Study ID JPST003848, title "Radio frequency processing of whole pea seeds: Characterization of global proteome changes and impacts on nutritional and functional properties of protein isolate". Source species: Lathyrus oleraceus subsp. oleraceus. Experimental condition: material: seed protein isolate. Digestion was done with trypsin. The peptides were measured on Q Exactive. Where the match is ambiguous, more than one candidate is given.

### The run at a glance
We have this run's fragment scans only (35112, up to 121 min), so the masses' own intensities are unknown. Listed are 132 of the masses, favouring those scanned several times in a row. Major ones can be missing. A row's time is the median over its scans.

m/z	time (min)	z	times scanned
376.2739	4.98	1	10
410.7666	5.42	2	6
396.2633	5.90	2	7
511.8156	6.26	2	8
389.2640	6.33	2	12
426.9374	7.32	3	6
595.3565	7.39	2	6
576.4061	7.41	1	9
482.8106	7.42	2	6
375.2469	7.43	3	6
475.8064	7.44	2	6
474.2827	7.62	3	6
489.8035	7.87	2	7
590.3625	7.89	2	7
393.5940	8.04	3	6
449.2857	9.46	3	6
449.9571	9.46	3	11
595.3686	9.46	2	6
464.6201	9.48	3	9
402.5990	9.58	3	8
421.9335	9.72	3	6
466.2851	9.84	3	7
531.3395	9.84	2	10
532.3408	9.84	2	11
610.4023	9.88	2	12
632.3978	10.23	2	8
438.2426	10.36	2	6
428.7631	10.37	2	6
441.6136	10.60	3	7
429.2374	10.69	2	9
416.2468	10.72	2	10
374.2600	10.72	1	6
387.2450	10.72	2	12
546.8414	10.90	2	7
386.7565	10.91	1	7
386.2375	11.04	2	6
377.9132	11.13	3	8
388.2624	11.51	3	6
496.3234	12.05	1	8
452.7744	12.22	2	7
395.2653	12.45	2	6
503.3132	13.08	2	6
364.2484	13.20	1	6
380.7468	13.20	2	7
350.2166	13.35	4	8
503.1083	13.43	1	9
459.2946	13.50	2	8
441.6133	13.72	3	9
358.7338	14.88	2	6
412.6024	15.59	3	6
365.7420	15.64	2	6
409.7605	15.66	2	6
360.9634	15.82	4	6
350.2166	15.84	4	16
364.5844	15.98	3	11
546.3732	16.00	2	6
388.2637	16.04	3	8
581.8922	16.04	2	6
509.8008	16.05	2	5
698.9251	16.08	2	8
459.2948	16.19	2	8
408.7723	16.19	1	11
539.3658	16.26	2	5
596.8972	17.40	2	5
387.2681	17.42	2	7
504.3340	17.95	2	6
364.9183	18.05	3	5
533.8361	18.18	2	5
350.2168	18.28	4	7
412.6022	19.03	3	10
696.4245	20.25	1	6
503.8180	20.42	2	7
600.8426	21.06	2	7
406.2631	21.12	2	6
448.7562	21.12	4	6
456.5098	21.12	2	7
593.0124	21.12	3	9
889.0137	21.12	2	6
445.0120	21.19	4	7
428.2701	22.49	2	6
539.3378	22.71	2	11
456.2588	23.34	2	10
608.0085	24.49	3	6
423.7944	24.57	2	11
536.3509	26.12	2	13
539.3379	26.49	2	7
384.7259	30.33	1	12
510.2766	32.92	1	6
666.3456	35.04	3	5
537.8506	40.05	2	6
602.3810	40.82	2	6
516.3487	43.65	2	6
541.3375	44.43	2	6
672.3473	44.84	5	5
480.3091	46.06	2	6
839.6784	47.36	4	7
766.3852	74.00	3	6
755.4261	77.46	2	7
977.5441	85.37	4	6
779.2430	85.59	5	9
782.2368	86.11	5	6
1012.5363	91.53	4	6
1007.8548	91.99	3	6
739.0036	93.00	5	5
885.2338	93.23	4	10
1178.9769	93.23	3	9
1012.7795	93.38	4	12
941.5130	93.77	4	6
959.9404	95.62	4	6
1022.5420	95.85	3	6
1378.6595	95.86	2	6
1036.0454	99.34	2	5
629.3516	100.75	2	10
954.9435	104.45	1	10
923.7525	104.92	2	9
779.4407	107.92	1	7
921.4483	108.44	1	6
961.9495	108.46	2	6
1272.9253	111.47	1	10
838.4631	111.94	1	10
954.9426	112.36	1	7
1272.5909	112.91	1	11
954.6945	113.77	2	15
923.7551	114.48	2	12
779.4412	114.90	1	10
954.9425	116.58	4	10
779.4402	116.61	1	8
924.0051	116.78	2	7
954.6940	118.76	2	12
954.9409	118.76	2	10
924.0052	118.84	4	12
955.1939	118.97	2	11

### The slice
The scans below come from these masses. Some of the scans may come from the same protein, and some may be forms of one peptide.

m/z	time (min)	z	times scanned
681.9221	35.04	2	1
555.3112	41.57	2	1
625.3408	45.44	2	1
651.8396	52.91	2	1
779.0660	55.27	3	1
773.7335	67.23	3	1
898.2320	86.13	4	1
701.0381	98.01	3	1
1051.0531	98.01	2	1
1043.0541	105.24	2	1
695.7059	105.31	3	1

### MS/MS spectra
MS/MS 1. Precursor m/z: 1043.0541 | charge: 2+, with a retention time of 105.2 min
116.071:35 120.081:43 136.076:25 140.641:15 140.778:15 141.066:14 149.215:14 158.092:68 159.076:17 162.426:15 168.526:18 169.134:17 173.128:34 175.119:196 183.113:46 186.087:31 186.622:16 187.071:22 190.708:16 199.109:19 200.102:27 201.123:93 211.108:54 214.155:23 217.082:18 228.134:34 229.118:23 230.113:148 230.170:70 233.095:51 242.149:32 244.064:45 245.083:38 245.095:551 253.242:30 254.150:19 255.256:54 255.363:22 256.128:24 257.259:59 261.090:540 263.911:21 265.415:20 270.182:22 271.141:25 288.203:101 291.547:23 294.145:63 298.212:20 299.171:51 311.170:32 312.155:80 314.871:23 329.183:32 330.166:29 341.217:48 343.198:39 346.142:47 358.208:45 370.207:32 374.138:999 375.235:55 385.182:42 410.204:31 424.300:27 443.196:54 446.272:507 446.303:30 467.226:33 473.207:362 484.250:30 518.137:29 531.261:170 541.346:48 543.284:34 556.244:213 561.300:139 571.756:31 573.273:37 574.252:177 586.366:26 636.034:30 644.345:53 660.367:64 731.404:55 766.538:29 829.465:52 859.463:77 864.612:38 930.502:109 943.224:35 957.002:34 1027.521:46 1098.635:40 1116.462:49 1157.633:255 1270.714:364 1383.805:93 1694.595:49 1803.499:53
Peak annotations: 175.119 y1 +R; 288.203 y2 +L; 375.235 y3 +S; 446.272 y4 +A; 561.300 y5 +D; 660.367 y6 +V; 731.404 y7 +A; 859.463 y8 +Q; 930.502 y9 +A; 1157.633 y11 +LN; 1270.714 y12 +L; 1383.805 y13 +I; 245.095 b2 +(ac)-AM; 374.138 b3 +E; 473.207 b4 +V; 574.252 b5 +T; 158.092 y1-NH3; 358.208 y3-NH3; 543.284 y5-H2O; 1027.521 y10-NH3; 556.244 b5-H2O; 346.142 a3; 141.066 int(AS-H2O); 159.076 int(AS); 173.128 int(VT-CO); 183.113 int(VT-H2O); 186.087 int(NA); 187.071 int(DA); 200.102 int(AQ); 201.123 int(VT); 211.108 int(EV-H2O); 214.155 int(QI-CO); 228.134 int(LN); 229.118 int(EV); 230.113 int(TQ); 233.095 int(ME-CO); 242.149 int(QI); 261.090 int(ME); 271.141 int(AQA); 299.171 int(LNA); 311.170 int(VTQ-H2O); 312.155 int(EVT-H2O); 329.183 int(VTQ); 330.166 int(EVT); 341.217 int(LLN); 343.198 int(TQI); 370.207 int(AQAV); 385.182 int(NAQA)
Interpretation: (ac)-AMEVTQILLNAQAVDASLR (high)

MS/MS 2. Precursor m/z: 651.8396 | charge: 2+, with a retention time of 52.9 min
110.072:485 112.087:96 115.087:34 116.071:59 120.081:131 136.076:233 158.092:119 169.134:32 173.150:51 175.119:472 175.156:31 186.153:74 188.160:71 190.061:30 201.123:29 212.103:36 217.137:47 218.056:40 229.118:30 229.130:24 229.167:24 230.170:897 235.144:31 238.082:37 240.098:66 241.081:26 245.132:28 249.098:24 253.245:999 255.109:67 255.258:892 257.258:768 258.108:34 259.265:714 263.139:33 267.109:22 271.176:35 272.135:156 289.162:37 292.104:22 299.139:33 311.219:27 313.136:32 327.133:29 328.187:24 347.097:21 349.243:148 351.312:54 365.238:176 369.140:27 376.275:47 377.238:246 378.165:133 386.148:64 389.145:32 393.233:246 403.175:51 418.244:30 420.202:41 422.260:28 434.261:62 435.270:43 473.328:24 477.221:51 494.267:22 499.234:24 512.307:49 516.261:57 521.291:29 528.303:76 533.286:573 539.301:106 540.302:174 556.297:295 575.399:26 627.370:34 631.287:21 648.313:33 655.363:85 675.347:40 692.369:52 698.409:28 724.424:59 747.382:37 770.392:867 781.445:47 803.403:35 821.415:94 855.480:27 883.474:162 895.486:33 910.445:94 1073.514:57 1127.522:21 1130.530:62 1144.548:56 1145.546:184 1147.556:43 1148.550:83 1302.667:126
Peak annotations: 175.119 y1 +R; 289.162 y2 +N; 420.202 y3 +M; 533.286 y4 +L; 648.313 y5 +D; 747.382 y6 +V; 910.445 y7 +Y; 393.233 b1 +(tmt)-Y; 556.297 b2 +Y; 655.363 b3 +V; 770.392 b4 +D; 883.474 b5 +L; 158.092 y1-NH3; 272.135 y2-NH3; 403.175 y3-NH3; 516.261 y4-NH3; 631.287 y5-NH3; 365.238 a1; 528.303 a2; 627.370 a3; 855.480 a5; 1302.667 prec; 328.187 int(VDL); 378.165 int(YVD); 112.087 immonium R-NH3; 136.076 immonium Y; 230.170 intact tag
Interpretation: (tmt)-YYVDLMNR (high)

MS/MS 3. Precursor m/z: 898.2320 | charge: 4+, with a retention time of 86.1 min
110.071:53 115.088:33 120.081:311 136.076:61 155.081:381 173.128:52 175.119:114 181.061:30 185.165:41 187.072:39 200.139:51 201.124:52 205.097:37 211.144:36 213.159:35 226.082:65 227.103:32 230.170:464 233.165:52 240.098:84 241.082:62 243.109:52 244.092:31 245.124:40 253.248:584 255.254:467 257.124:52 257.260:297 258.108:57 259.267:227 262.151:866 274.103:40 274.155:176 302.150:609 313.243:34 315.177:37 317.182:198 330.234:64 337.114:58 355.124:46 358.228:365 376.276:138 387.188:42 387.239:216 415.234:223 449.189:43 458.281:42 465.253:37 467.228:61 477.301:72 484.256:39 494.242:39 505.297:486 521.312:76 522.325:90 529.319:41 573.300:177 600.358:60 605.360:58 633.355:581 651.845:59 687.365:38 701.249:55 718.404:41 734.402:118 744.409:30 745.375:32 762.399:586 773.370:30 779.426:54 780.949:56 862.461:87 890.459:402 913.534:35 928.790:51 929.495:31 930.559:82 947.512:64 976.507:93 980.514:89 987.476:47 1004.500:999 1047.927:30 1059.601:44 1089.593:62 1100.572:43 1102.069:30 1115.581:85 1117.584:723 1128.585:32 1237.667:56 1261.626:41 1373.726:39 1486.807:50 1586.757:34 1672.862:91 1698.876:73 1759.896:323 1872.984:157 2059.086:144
Peak annotations: 175.119 y1 +R; 262.151 y2 +S; 573.300 y5 +PVD; 930.559 y6 +K(tmt); 1059.601 y7 +E; 651.845 y9^2+ +NE; 1373.726 y10 +A; 687.365 y10^2+; 1486.807 y11 +L; 1672.862 y13 +GE; 1759.896 y14 +S; 1872.984 y15 +L; 980.514 y16^2+ +S; 2059.086 y17 +V; 358.228 b1 +(tmt)-Q; 505.297 b2 +F; 633.355 b3 +Q; 762.399 b4 +E; 890.459 b5 +Q; 1004.500 b6 +N; 1117.584 b7 +L; 245.124 y2-NH3; 913.534 y6-NH3; 745.375 b4-NH3; 987.476 b6-NH3; 330.234 a1; 477.301 a2; 605.360 a3; 734.402 a4; 862.461 a5; 976.507 a6; 1089.593 a7; 155.081 int(PG); 173.128 int(SL-CO); 185.165 int(LV-CO); 187.072 int(GE); 201.124 int(SL); 205.097 int(GF); 211.144 int(LP); 213.159 int(LV); 226.082 int(NE-H2O); 240.098 int(QE-H2O); 243.109 int(QN); 244.092 int(NE); 258.108 int(QE); 274.103 int(SGE); 302.150 int(PGF); 387.188 int(LSGE); 415.234 int(LPGF); 120.081 immonium F; 230.170 intact tag
Interpretation: (tmt)-QFQEQNLPGFLVSLSGELANEEK(tmt)PVDSR (high)

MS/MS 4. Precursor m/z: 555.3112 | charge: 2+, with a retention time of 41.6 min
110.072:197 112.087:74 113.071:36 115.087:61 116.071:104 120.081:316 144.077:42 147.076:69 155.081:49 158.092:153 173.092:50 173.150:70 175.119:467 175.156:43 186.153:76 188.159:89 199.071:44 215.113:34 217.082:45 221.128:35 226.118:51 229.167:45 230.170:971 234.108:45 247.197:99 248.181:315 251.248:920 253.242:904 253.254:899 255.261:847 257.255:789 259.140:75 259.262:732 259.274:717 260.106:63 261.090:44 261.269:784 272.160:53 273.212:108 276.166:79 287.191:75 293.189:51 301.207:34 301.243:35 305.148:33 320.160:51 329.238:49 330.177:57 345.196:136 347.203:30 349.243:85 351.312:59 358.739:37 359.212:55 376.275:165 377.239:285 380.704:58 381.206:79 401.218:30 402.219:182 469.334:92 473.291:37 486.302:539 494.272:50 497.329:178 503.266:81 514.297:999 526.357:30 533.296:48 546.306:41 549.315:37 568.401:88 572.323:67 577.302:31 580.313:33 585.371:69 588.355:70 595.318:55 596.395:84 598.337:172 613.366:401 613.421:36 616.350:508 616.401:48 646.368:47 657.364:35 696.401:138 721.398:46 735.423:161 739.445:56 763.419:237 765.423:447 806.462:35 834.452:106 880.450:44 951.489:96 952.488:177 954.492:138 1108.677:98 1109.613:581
Peak annotations: 175.119 y1 +R; 276.166 y2 +T; 347.203 y3 +A; 494.272 y4 +F; 595.318 y5 +T; 765.423 y7 +GL; 345.196 b1 +(tmt)-D; 402.219 b2 +G; 616.350 b4 +LT; 763.419 b5 +F; 834.452 b6 +A; 158.092 y1-NH3; 259.140 y2-NH3; 330.177 y3-NH3; 598.337 b4-H2O; 588.355 a4; 735.423 a5; 806.462 a6; 546.306 prec-H2O^2+; 1109.613 prec; 112.087 immonium R-NH3; 120.081 immonium F; 230.170 intact tag
Interpretation: (tmt)-DGLTFATR (high)

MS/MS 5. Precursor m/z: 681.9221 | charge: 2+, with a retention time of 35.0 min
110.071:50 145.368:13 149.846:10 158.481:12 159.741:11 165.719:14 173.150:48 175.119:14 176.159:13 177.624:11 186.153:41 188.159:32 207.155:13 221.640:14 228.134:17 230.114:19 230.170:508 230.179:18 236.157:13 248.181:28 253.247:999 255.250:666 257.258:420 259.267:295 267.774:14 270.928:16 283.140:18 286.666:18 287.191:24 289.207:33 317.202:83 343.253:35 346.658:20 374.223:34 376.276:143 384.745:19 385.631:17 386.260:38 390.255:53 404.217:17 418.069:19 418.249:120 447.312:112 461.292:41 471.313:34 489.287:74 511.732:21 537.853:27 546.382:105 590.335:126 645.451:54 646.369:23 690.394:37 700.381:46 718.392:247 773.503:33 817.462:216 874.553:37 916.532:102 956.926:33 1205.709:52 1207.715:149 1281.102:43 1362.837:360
Peak annotations: 376.276 y1 +K(tmt); 447.312 y2 +A; 546.382 y3 +V; 645.451 y4 +V; 773.503 y5 +Q; 874.553 y6 +T; 317.202 b1 +(tmt)-S; 418.249 b2 +T; 489.287 b3 +A; 590.335 b4 +T; 718.392 b5 +Q; 817.462 b6 +V; 916.532 b7 +V; 700.381 b5-H2O; 289.207 a1; 390.255 a2; 461.292 a3; 690.394 a5; 1362.837 prec; 230.170 intact tag
Interpretation: (tmt)-STATQVVAK(tmt) (high)

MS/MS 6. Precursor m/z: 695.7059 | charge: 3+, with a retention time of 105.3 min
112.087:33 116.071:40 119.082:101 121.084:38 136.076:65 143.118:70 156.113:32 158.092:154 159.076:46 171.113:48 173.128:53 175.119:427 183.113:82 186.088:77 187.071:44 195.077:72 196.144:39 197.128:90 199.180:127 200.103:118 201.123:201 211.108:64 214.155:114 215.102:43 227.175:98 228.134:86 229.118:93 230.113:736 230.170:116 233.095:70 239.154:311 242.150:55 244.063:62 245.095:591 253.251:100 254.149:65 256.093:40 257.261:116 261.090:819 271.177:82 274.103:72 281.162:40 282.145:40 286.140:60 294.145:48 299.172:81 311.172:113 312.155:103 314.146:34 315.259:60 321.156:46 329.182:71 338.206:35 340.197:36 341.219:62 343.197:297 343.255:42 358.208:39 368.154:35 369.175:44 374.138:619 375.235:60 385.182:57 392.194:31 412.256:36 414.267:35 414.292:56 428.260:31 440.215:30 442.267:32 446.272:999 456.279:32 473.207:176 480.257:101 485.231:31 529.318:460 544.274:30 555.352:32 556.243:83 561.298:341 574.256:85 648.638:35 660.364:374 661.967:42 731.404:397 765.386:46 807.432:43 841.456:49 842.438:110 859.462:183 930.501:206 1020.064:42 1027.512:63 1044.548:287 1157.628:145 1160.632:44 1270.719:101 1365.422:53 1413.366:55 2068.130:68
The same neutral mass as scan 1, at another charge and at about the same time. The peaks in common include that scan's y4, y5, y6, y7, y8, y9, y11 and y12.
Peak annotations: 175.119 y1 +R; 375.235 y3 +SL; 446.272 y4 +A; 561.298 y5 +D; 660.364 y6 +V; 731.404 y7 +A; 859.462 y8 +Q; 930.501 y9 +A; 1044.548 y10 +N; 1157.628 y11 +L; 1270.719 y12 +L; 245.095 b2 +(ac)-AM; 374.138 b3 +E; 473.207 b4 +V; 574.256 b5 +T; 158.092 y1-NH3; 271.177 y2-NH3; 358.208 y3-NH3; 428.260 y4-H2O; 544.274 y5-NH3; 841.456 y8-H2O; 842.438 y8-NH3; 1027.512 y10-NH3; 556.243 b5-H2O; 143.118 int(AV-CO); 159.076 int(AS); 171.113 int(AV); 173.128 int(VT-CO); 183.113 int(VT-H2O); 186.088 int(NA); 187.071 int(DA); 199.180 int(IL-CO); 200.103 int(AQ); 201.123 int(VT); 211.108 int(EV-H2O); 214.155 int(QI-CO); 215.102 int(VD); 227.175 int(IL); 228.134 int(LN); 229.118 int(EV); 230.113 int(TQ); 233.095 int(ME-CO); 242.150 int(QI); 256.093 int(DAS-H2O); 261.090 int(ME); 274.103 int(DAS); 286.140 int(AVD); 299.172 int(LNA); 311.172 int(VTQ-H2O); 314.146 int(NAQ); 329.182 int(VTQ); 341.219 int(LLN); 343.197 int(TQI); 385.182 int(NAQA); 412.256 int(LLNA); 442.267 int(VTQI); 456.279 int(TQIL); 112.087 immonium R-NH3
Interpretation: (ac)-AMEVTQILLNAQAVDASLR (high)

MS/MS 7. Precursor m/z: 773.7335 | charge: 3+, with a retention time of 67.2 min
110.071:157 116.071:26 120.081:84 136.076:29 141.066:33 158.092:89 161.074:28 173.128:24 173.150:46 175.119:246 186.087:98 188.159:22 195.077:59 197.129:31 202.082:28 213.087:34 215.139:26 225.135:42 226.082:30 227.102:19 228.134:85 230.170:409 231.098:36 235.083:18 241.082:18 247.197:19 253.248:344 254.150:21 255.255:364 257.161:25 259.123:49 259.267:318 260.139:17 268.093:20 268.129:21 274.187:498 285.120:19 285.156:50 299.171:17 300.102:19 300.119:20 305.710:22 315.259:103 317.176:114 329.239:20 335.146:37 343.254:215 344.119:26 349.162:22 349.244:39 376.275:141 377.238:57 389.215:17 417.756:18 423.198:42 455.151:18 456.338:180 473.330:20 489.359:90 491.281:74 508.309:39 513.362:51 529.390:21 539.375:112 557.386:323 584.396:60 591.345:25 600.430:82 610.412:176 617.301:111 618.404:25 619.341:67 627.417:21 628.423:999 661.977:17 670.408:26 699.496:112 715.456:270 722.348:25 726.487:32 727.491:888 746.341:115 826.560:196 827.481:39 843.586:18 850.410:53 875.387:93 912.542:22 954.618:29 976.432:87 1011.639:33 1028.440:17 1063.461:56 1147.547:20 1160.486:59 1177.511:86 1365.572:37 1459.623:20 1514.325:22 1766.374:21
Peak annotations: 175.119 y1 +R; 274.187 y2 +V; 389.215 y3 +D; 617.301 y5 +NN; 746.341 y6 +E; 875.387 y7 +E; 976.432 y8 +T; 1063.461 y9 +S; 1177.511 y10 +N; 1365.572 y12 +GM; 343.254 b1 +(tmt)-I; 456.338 b2 +L; 557.386 b3 +T; 628.423 b4 +A; 727.491 b5 +V; 826.560 b6 +V; 954.618 b7 +Q; 1011.639 b8 +G; 158.092 y1-NH3; 257.161 y2-NH3; 1160.486 y10-NH3; 539.375 b3-H2O; 610.412 b4-H2O; 315.259 a1; 529.390 a3; 600.430 a4; 699.496 a5; 186.087 int(QG); 197.129 int(LT-H2O); 202.082 int(NS); 213.087 int(TE-H2O); 215.139 int(LT); 228.134 int(VQ); 231.098 int(TE); 285.156 int(VQG); 344.119 int(NND); 230.170 intact tag
Interpretation: (tmt)-ILTAVVQGMNSTEENNDVR (high)

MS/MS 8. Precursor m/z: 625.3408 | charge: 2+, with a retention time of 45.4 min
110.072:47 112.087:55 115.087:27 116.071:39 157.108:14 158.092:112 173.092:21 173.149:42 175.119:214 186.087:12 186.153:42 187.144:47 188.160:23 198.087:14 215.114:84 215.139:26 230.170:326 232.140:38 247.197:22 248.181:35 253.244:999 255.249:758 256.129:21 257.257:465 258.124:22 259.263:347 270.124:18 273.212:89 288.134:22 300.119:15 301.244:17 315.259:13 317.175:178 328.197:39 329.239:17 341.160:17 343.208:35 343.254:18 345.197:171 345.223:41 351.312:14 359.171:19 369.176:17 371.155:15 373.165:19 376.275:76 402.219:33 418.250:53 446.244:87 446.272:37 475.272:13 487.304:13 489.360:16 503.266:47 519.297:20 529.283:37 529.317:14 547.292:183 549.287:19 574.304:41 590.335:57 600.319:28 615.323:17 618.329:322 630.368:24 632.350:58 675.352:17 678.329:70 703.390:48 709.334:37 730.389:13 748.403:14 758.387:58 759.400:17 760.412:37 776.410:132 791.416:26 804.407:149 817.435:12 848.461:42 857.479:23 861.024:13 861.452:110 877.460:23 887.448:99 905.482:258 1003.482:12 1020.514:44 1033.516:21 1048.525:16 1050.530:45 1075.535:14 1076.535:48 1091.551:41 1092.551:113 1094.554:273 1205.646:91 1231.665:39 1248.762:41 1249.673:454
Peak annotations: 175.119 y1 +R; 232.140 y2 +G; 345.223 y3 +L; 446.272 y4 +T; 632.350 y5 +W; 703.390 y6 +A; 905.482 y8 +TT; 345.197 b1 +(tmt)-D; 446.244 b2 +T; 547.292 b3 +T; 618.329 b4 +A; 804.407 b5 +W; 157.108 y1-H2O; 158.092 y1-NH3; 215.114 y2-NH3; 328.197 y3-NH3; 615.323 y5-NH3; 529.283 b3-H2O; 600.319 b4-H2O; 887.448 b6-H2O; 418.250 a2; 519.297 a3; 590.335 a4; 776.410 a5; 1249.673 prec; 341.160 int(TAW-H2O); 359.171 int(TAW); 112.087 immonium R-NH3; 230.170 intact tag
Interpretation: (tmt)-DTTAWTLGR (high)

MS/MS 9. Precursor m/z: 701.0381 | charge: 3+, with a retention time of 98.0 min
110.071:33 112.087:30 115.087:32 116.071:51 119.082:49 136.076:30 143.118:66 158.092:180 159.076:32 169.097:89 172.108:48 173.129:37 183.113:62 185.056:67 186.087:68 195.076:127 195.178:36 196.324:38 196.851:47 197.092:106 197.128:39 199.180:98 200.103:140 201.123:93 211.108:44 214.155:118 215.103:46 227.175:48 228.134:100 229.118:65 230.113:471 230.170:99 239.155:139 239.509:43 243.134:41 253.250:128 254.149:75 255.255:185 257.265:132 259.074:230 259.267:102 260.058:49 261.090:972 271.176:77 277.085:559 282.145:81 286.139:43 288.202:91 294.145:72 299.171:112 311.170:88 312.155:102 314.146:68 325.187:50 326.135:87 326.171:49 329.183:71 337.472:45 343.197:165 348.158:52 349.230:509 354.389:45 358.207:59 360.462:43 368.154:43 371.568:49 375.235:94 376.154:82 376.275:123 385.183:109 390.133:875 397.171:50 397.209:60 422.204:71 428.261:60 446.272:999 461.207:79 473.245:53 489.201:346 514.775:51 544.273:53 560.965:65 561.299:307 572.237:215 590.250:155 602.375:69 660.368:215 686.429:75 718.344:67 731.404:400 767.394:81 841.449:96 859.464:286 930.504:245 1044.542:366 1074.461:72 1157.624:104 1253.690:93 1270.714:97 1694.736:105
Compared with scan 6, the neutral mass is about 16.00 Da heavier. Recurring here: that scan's y5, y6, y7, y8, y9, y10, y11 and y12. Shifted by that mass: that scan's b2 to 261.090, b3 to 390.133, b4 to 489.201, b5 to 590.250.
Peak annotations: 288.202 y2 +LR; 375.235 y3 +S; 446.272 y4 +A; 561.299 y5 +D; 660.368 y6 +V; 731.404 y7 +A; 859.464 y8 +Q; 930.504 y9 +A; 1044.542 y10 +N; 1157.624 y11 +L; 1270.714 y12 +L; 261.090 b2 +(ac)-AM(ox); 390.133 b3 +E; 489.201 b4 +V; 590.250 b5 +T; 158.092 y1-NH3; 271.176 y2-NH3; 358.207 y3-NH3; 428.261 y4-H2O; 544.273 y5-NH3; 841.449 y8-H2O; 1253.690 y12-NH3; 197.092 b2-CH4SO; 326.135 b3-CH4SO; 572.237 b5-H2O; 767.394 b7-CH4SO; 461.207 a4; 159.076 int(AS); 172.108 int(AQ-CO); 173.129 int(VT-CO); 183.113 int(VT-H2O); 186.087 int(NA); 199.180 int(IL-CO); 200.103 int(AQ); 201.123 int(VT); 211.108 int(EV-H2O); 215.103 int(VD); 227.175 int(IL); 228.134 int(LN); 229.118 int(EV); 230.113 int(TQ); 259.074 int(M(ox)E-H2O); 277.085 int(M(ox)E); 286.139 int(AVD); 299.171 int(LNA); 311.170 int(VTQ-H2O); 314.146 int(NAQ); 325.187 int(TQI-H2O); 329.183 int(VTQ); 343.197 int(TQI); 376.154 int(M(ox)EV); 385.183 int(NAQA); 112.087 immonium R-NH3
Interpretation: (ac)-AM(ox)EVTQILLNAQAVDASLR (high)

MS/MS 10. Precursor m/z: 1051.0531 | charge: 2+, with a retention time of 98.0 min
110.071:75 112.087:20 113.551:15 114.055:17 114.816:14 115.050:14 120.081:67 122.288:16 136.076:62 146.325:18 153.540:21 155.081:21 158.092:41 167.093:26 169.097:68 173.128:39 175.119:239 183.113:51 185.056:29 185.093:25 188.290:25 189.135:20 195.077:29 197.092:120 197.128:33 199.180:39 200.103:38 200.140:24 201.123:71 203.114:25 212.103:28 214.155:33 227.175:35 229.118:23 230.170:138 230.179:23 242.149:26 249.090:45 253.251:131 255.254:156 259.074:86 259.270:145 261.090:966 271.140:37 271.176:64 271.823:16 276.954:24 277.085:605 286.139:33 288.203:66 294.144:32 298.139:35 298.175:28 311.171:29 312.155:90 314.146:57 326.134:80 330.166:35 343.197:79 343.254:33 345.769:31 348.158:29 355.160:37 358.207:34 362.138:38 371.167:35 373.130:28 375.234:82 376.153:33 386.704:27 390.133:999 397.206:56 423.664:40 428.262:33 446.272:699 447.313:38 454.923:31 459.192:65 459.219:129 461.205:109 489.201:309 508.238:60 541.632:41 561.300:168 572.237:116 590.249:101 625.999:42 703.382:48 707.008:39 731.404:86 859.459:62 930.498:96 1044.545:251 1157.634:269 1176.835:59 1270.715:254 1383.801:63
Same neutral mass as scan 9, at another charge and at about the same time. Shared peaks include that scan's y4, y5, y7, y8, y9, y10, y11 and y12.
Peak annotations: 175.119 y1 +R; 288.203 y2 +L; 375.234 y3 +S; 446.272 y4 +A; 561.300 y5 +D; 731.404 y7 +AV; 859.459 y8 +Q; 930.498 y9 +A; 1044.545 y10 +N; 1157.634 y11 +L; 1270.715 y12 +L; 1383.801 y13 +I; 114.055 b1 +(ac)-A; 261.090 b2 +M(ox); 390.133 b3 +E; 489.201 b4 +V; 590.249 b5 +T; 158.092 y1-NH3; 271.176 y2-NH3; 358.207 y3-NH3; 428.262 y4-H2O; 197.092 b2-CH4SO; 326.134 b3-CH4SO; 572.237 b5-H2O; 362.138 a3; 461.205 a4; 173.128 int(VT-CO); 183.113 int(VT-H2O); 199.180 int(IL-CO); 200.103 int(AQ); 201.123 int(VT); 214.155 int(QI-CO); 227.175 int(IL); 229.118 int(EV); 242.149 int(QI); 249.090 int(M(ox)E-CO); 259.074 int(M(ox)E-H2O); 271.140 int(AQA); 277.085 int(M(ox)E); 286.139 int(AVD); 312.155 int(EVT-H2O); 314.146 int(NAQ); 330.166 int(EVT); 343.197 int(TQI); 376.153 int(M(ox)EV); 112.087 immonium R-NH3
Interpretation: (ac)-AM(ox)EVTQILLNAQAVDASLR (high)

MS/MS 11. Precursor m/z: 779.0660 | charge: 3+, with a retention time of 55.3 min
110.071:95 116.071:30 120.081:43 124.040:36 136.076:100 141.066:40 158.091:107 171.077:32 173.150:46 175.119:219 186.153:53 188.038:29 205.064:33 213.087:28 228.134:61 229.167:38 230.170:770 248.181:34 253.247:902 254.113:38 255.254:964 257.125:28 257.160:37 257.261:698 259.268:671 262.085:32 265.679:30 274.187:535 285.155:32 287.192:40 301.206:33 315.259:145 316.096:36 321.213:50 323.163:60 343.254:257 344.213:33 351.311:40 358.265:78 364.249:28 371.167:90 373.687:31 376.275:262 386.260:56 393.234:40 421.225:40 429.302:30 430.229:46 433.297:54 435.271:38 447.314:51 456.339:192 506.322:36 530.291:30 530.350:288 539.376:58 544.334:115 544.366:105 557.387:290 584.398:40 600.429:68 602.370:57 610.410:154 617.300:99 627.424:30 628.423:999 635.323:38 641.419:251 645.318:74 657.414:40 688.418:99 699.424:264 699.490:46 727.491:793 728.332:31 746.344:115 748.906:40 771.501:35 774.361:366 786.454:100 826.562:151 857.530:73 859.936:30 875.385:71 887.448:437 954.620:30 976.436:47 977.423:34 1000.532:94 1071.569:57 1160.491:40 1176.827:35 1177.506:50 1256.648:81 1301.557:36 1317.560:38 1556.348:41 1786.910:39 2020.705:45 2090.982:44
Relative to scan 7, the neutral mass is about 16.00 Da heavier. The peaks in common include scan 7's b7, y1, y2, y5, y6, y7, y8 and y10.
Peak annotations: 175.119 y1 +R; 274.187 y2 +V; 617.300 y5 +NND; 746.344 y6 +E; 875.385 y7 +E; 976.436 y8 +T; 1177.506 y10 +NS; 343.254 b1 +(tmt)-I; 456.339 b2 +L; 557.387 b3 +T; 628.423 b4 +A; 727.491 b5 +V; 826.562 b6 +V; 954.620 b7 +Q; 158.091 y1-NH3; 257.160 y2-NH3; 728.332 y6-H2O; 1160.491 y10-NH3; 1317.560 y12-CH4SO; 539.376 b3-H2O; 610.410 b4-H2O; 315.259 a1; 600.429 a4; 285.155 int(VQG); 230.170 intact tag
Interpretation: (tmt)-ILTAVVQGM(ox)NSTEENNDVR (high)

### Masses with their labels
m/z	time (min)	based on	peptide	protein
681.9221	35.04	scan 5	(tmt)-STATQVVAK(tmt)	a variant or close relative of Importin subunit beta-1 (A0A9D4ZUS0)
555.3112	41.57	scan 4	(tmt)-DGLTFATR	Peroxidase (A0A9D4WDI6)
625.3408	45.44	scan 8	(tmt)-DTTAWTLGR	Importin subunit beta-1 (A0A9D4ZUS0)
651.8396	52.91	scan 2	(tmt)-YYVDLMNR	Peroxidase (A0A9D4WDI6)
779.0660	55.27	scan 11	(tmt)-ILTAVVQGM(ox)NSTEENNDVR	Importin subunit beta-1 (A0A9D4ZUS0)
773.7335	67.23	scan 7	(tmt)-ILTAVVQGMNSTEENNDVR	Importin subunit beta-1 (A0A9D4ZUS0)
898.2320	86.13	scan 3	(tmt)-QFQEQNLPGFLVSLSGELANEEK(tmt)PVDSR	a variant or close relative of Importin subunit beta-1 (A0A9D4ZUS0)
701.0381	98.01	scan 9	(ac)-AM(ox)EVTQILLNAQAVDASLR	Importin subunit beta-1 (A0A9D4ZUS0)
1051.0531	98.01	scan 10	(ac)-AM(ox)EVTQILLNAQAVDASLR	Importin subunit beta-1 (A0A9D4ZUS0)
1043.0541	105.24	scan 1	(ac)-AMEVTQILLNAQAVDASLR	Importin subunit beta-1 (A0A9D4ZUS0)
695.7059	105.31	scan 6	(ac)-AMEVTQILLNAQAVDASLR	Importin subunit beta-1 (A0A9D4ZUS0)

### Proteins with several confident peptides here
- Scans 1, 3, 5, 6, 7, 8, 9, 10 and 11: 5 peptides of Importin subunit beta-1 (KIW84_070679, A0A9D4ZUS0) or of its close relatives.
- Scans 2 and 4: 2 peptides of Peroxidase (KIW84_065152, A0A9D4WDI6). These scans cover residues 160-167 and 262-269 of its 352 residues.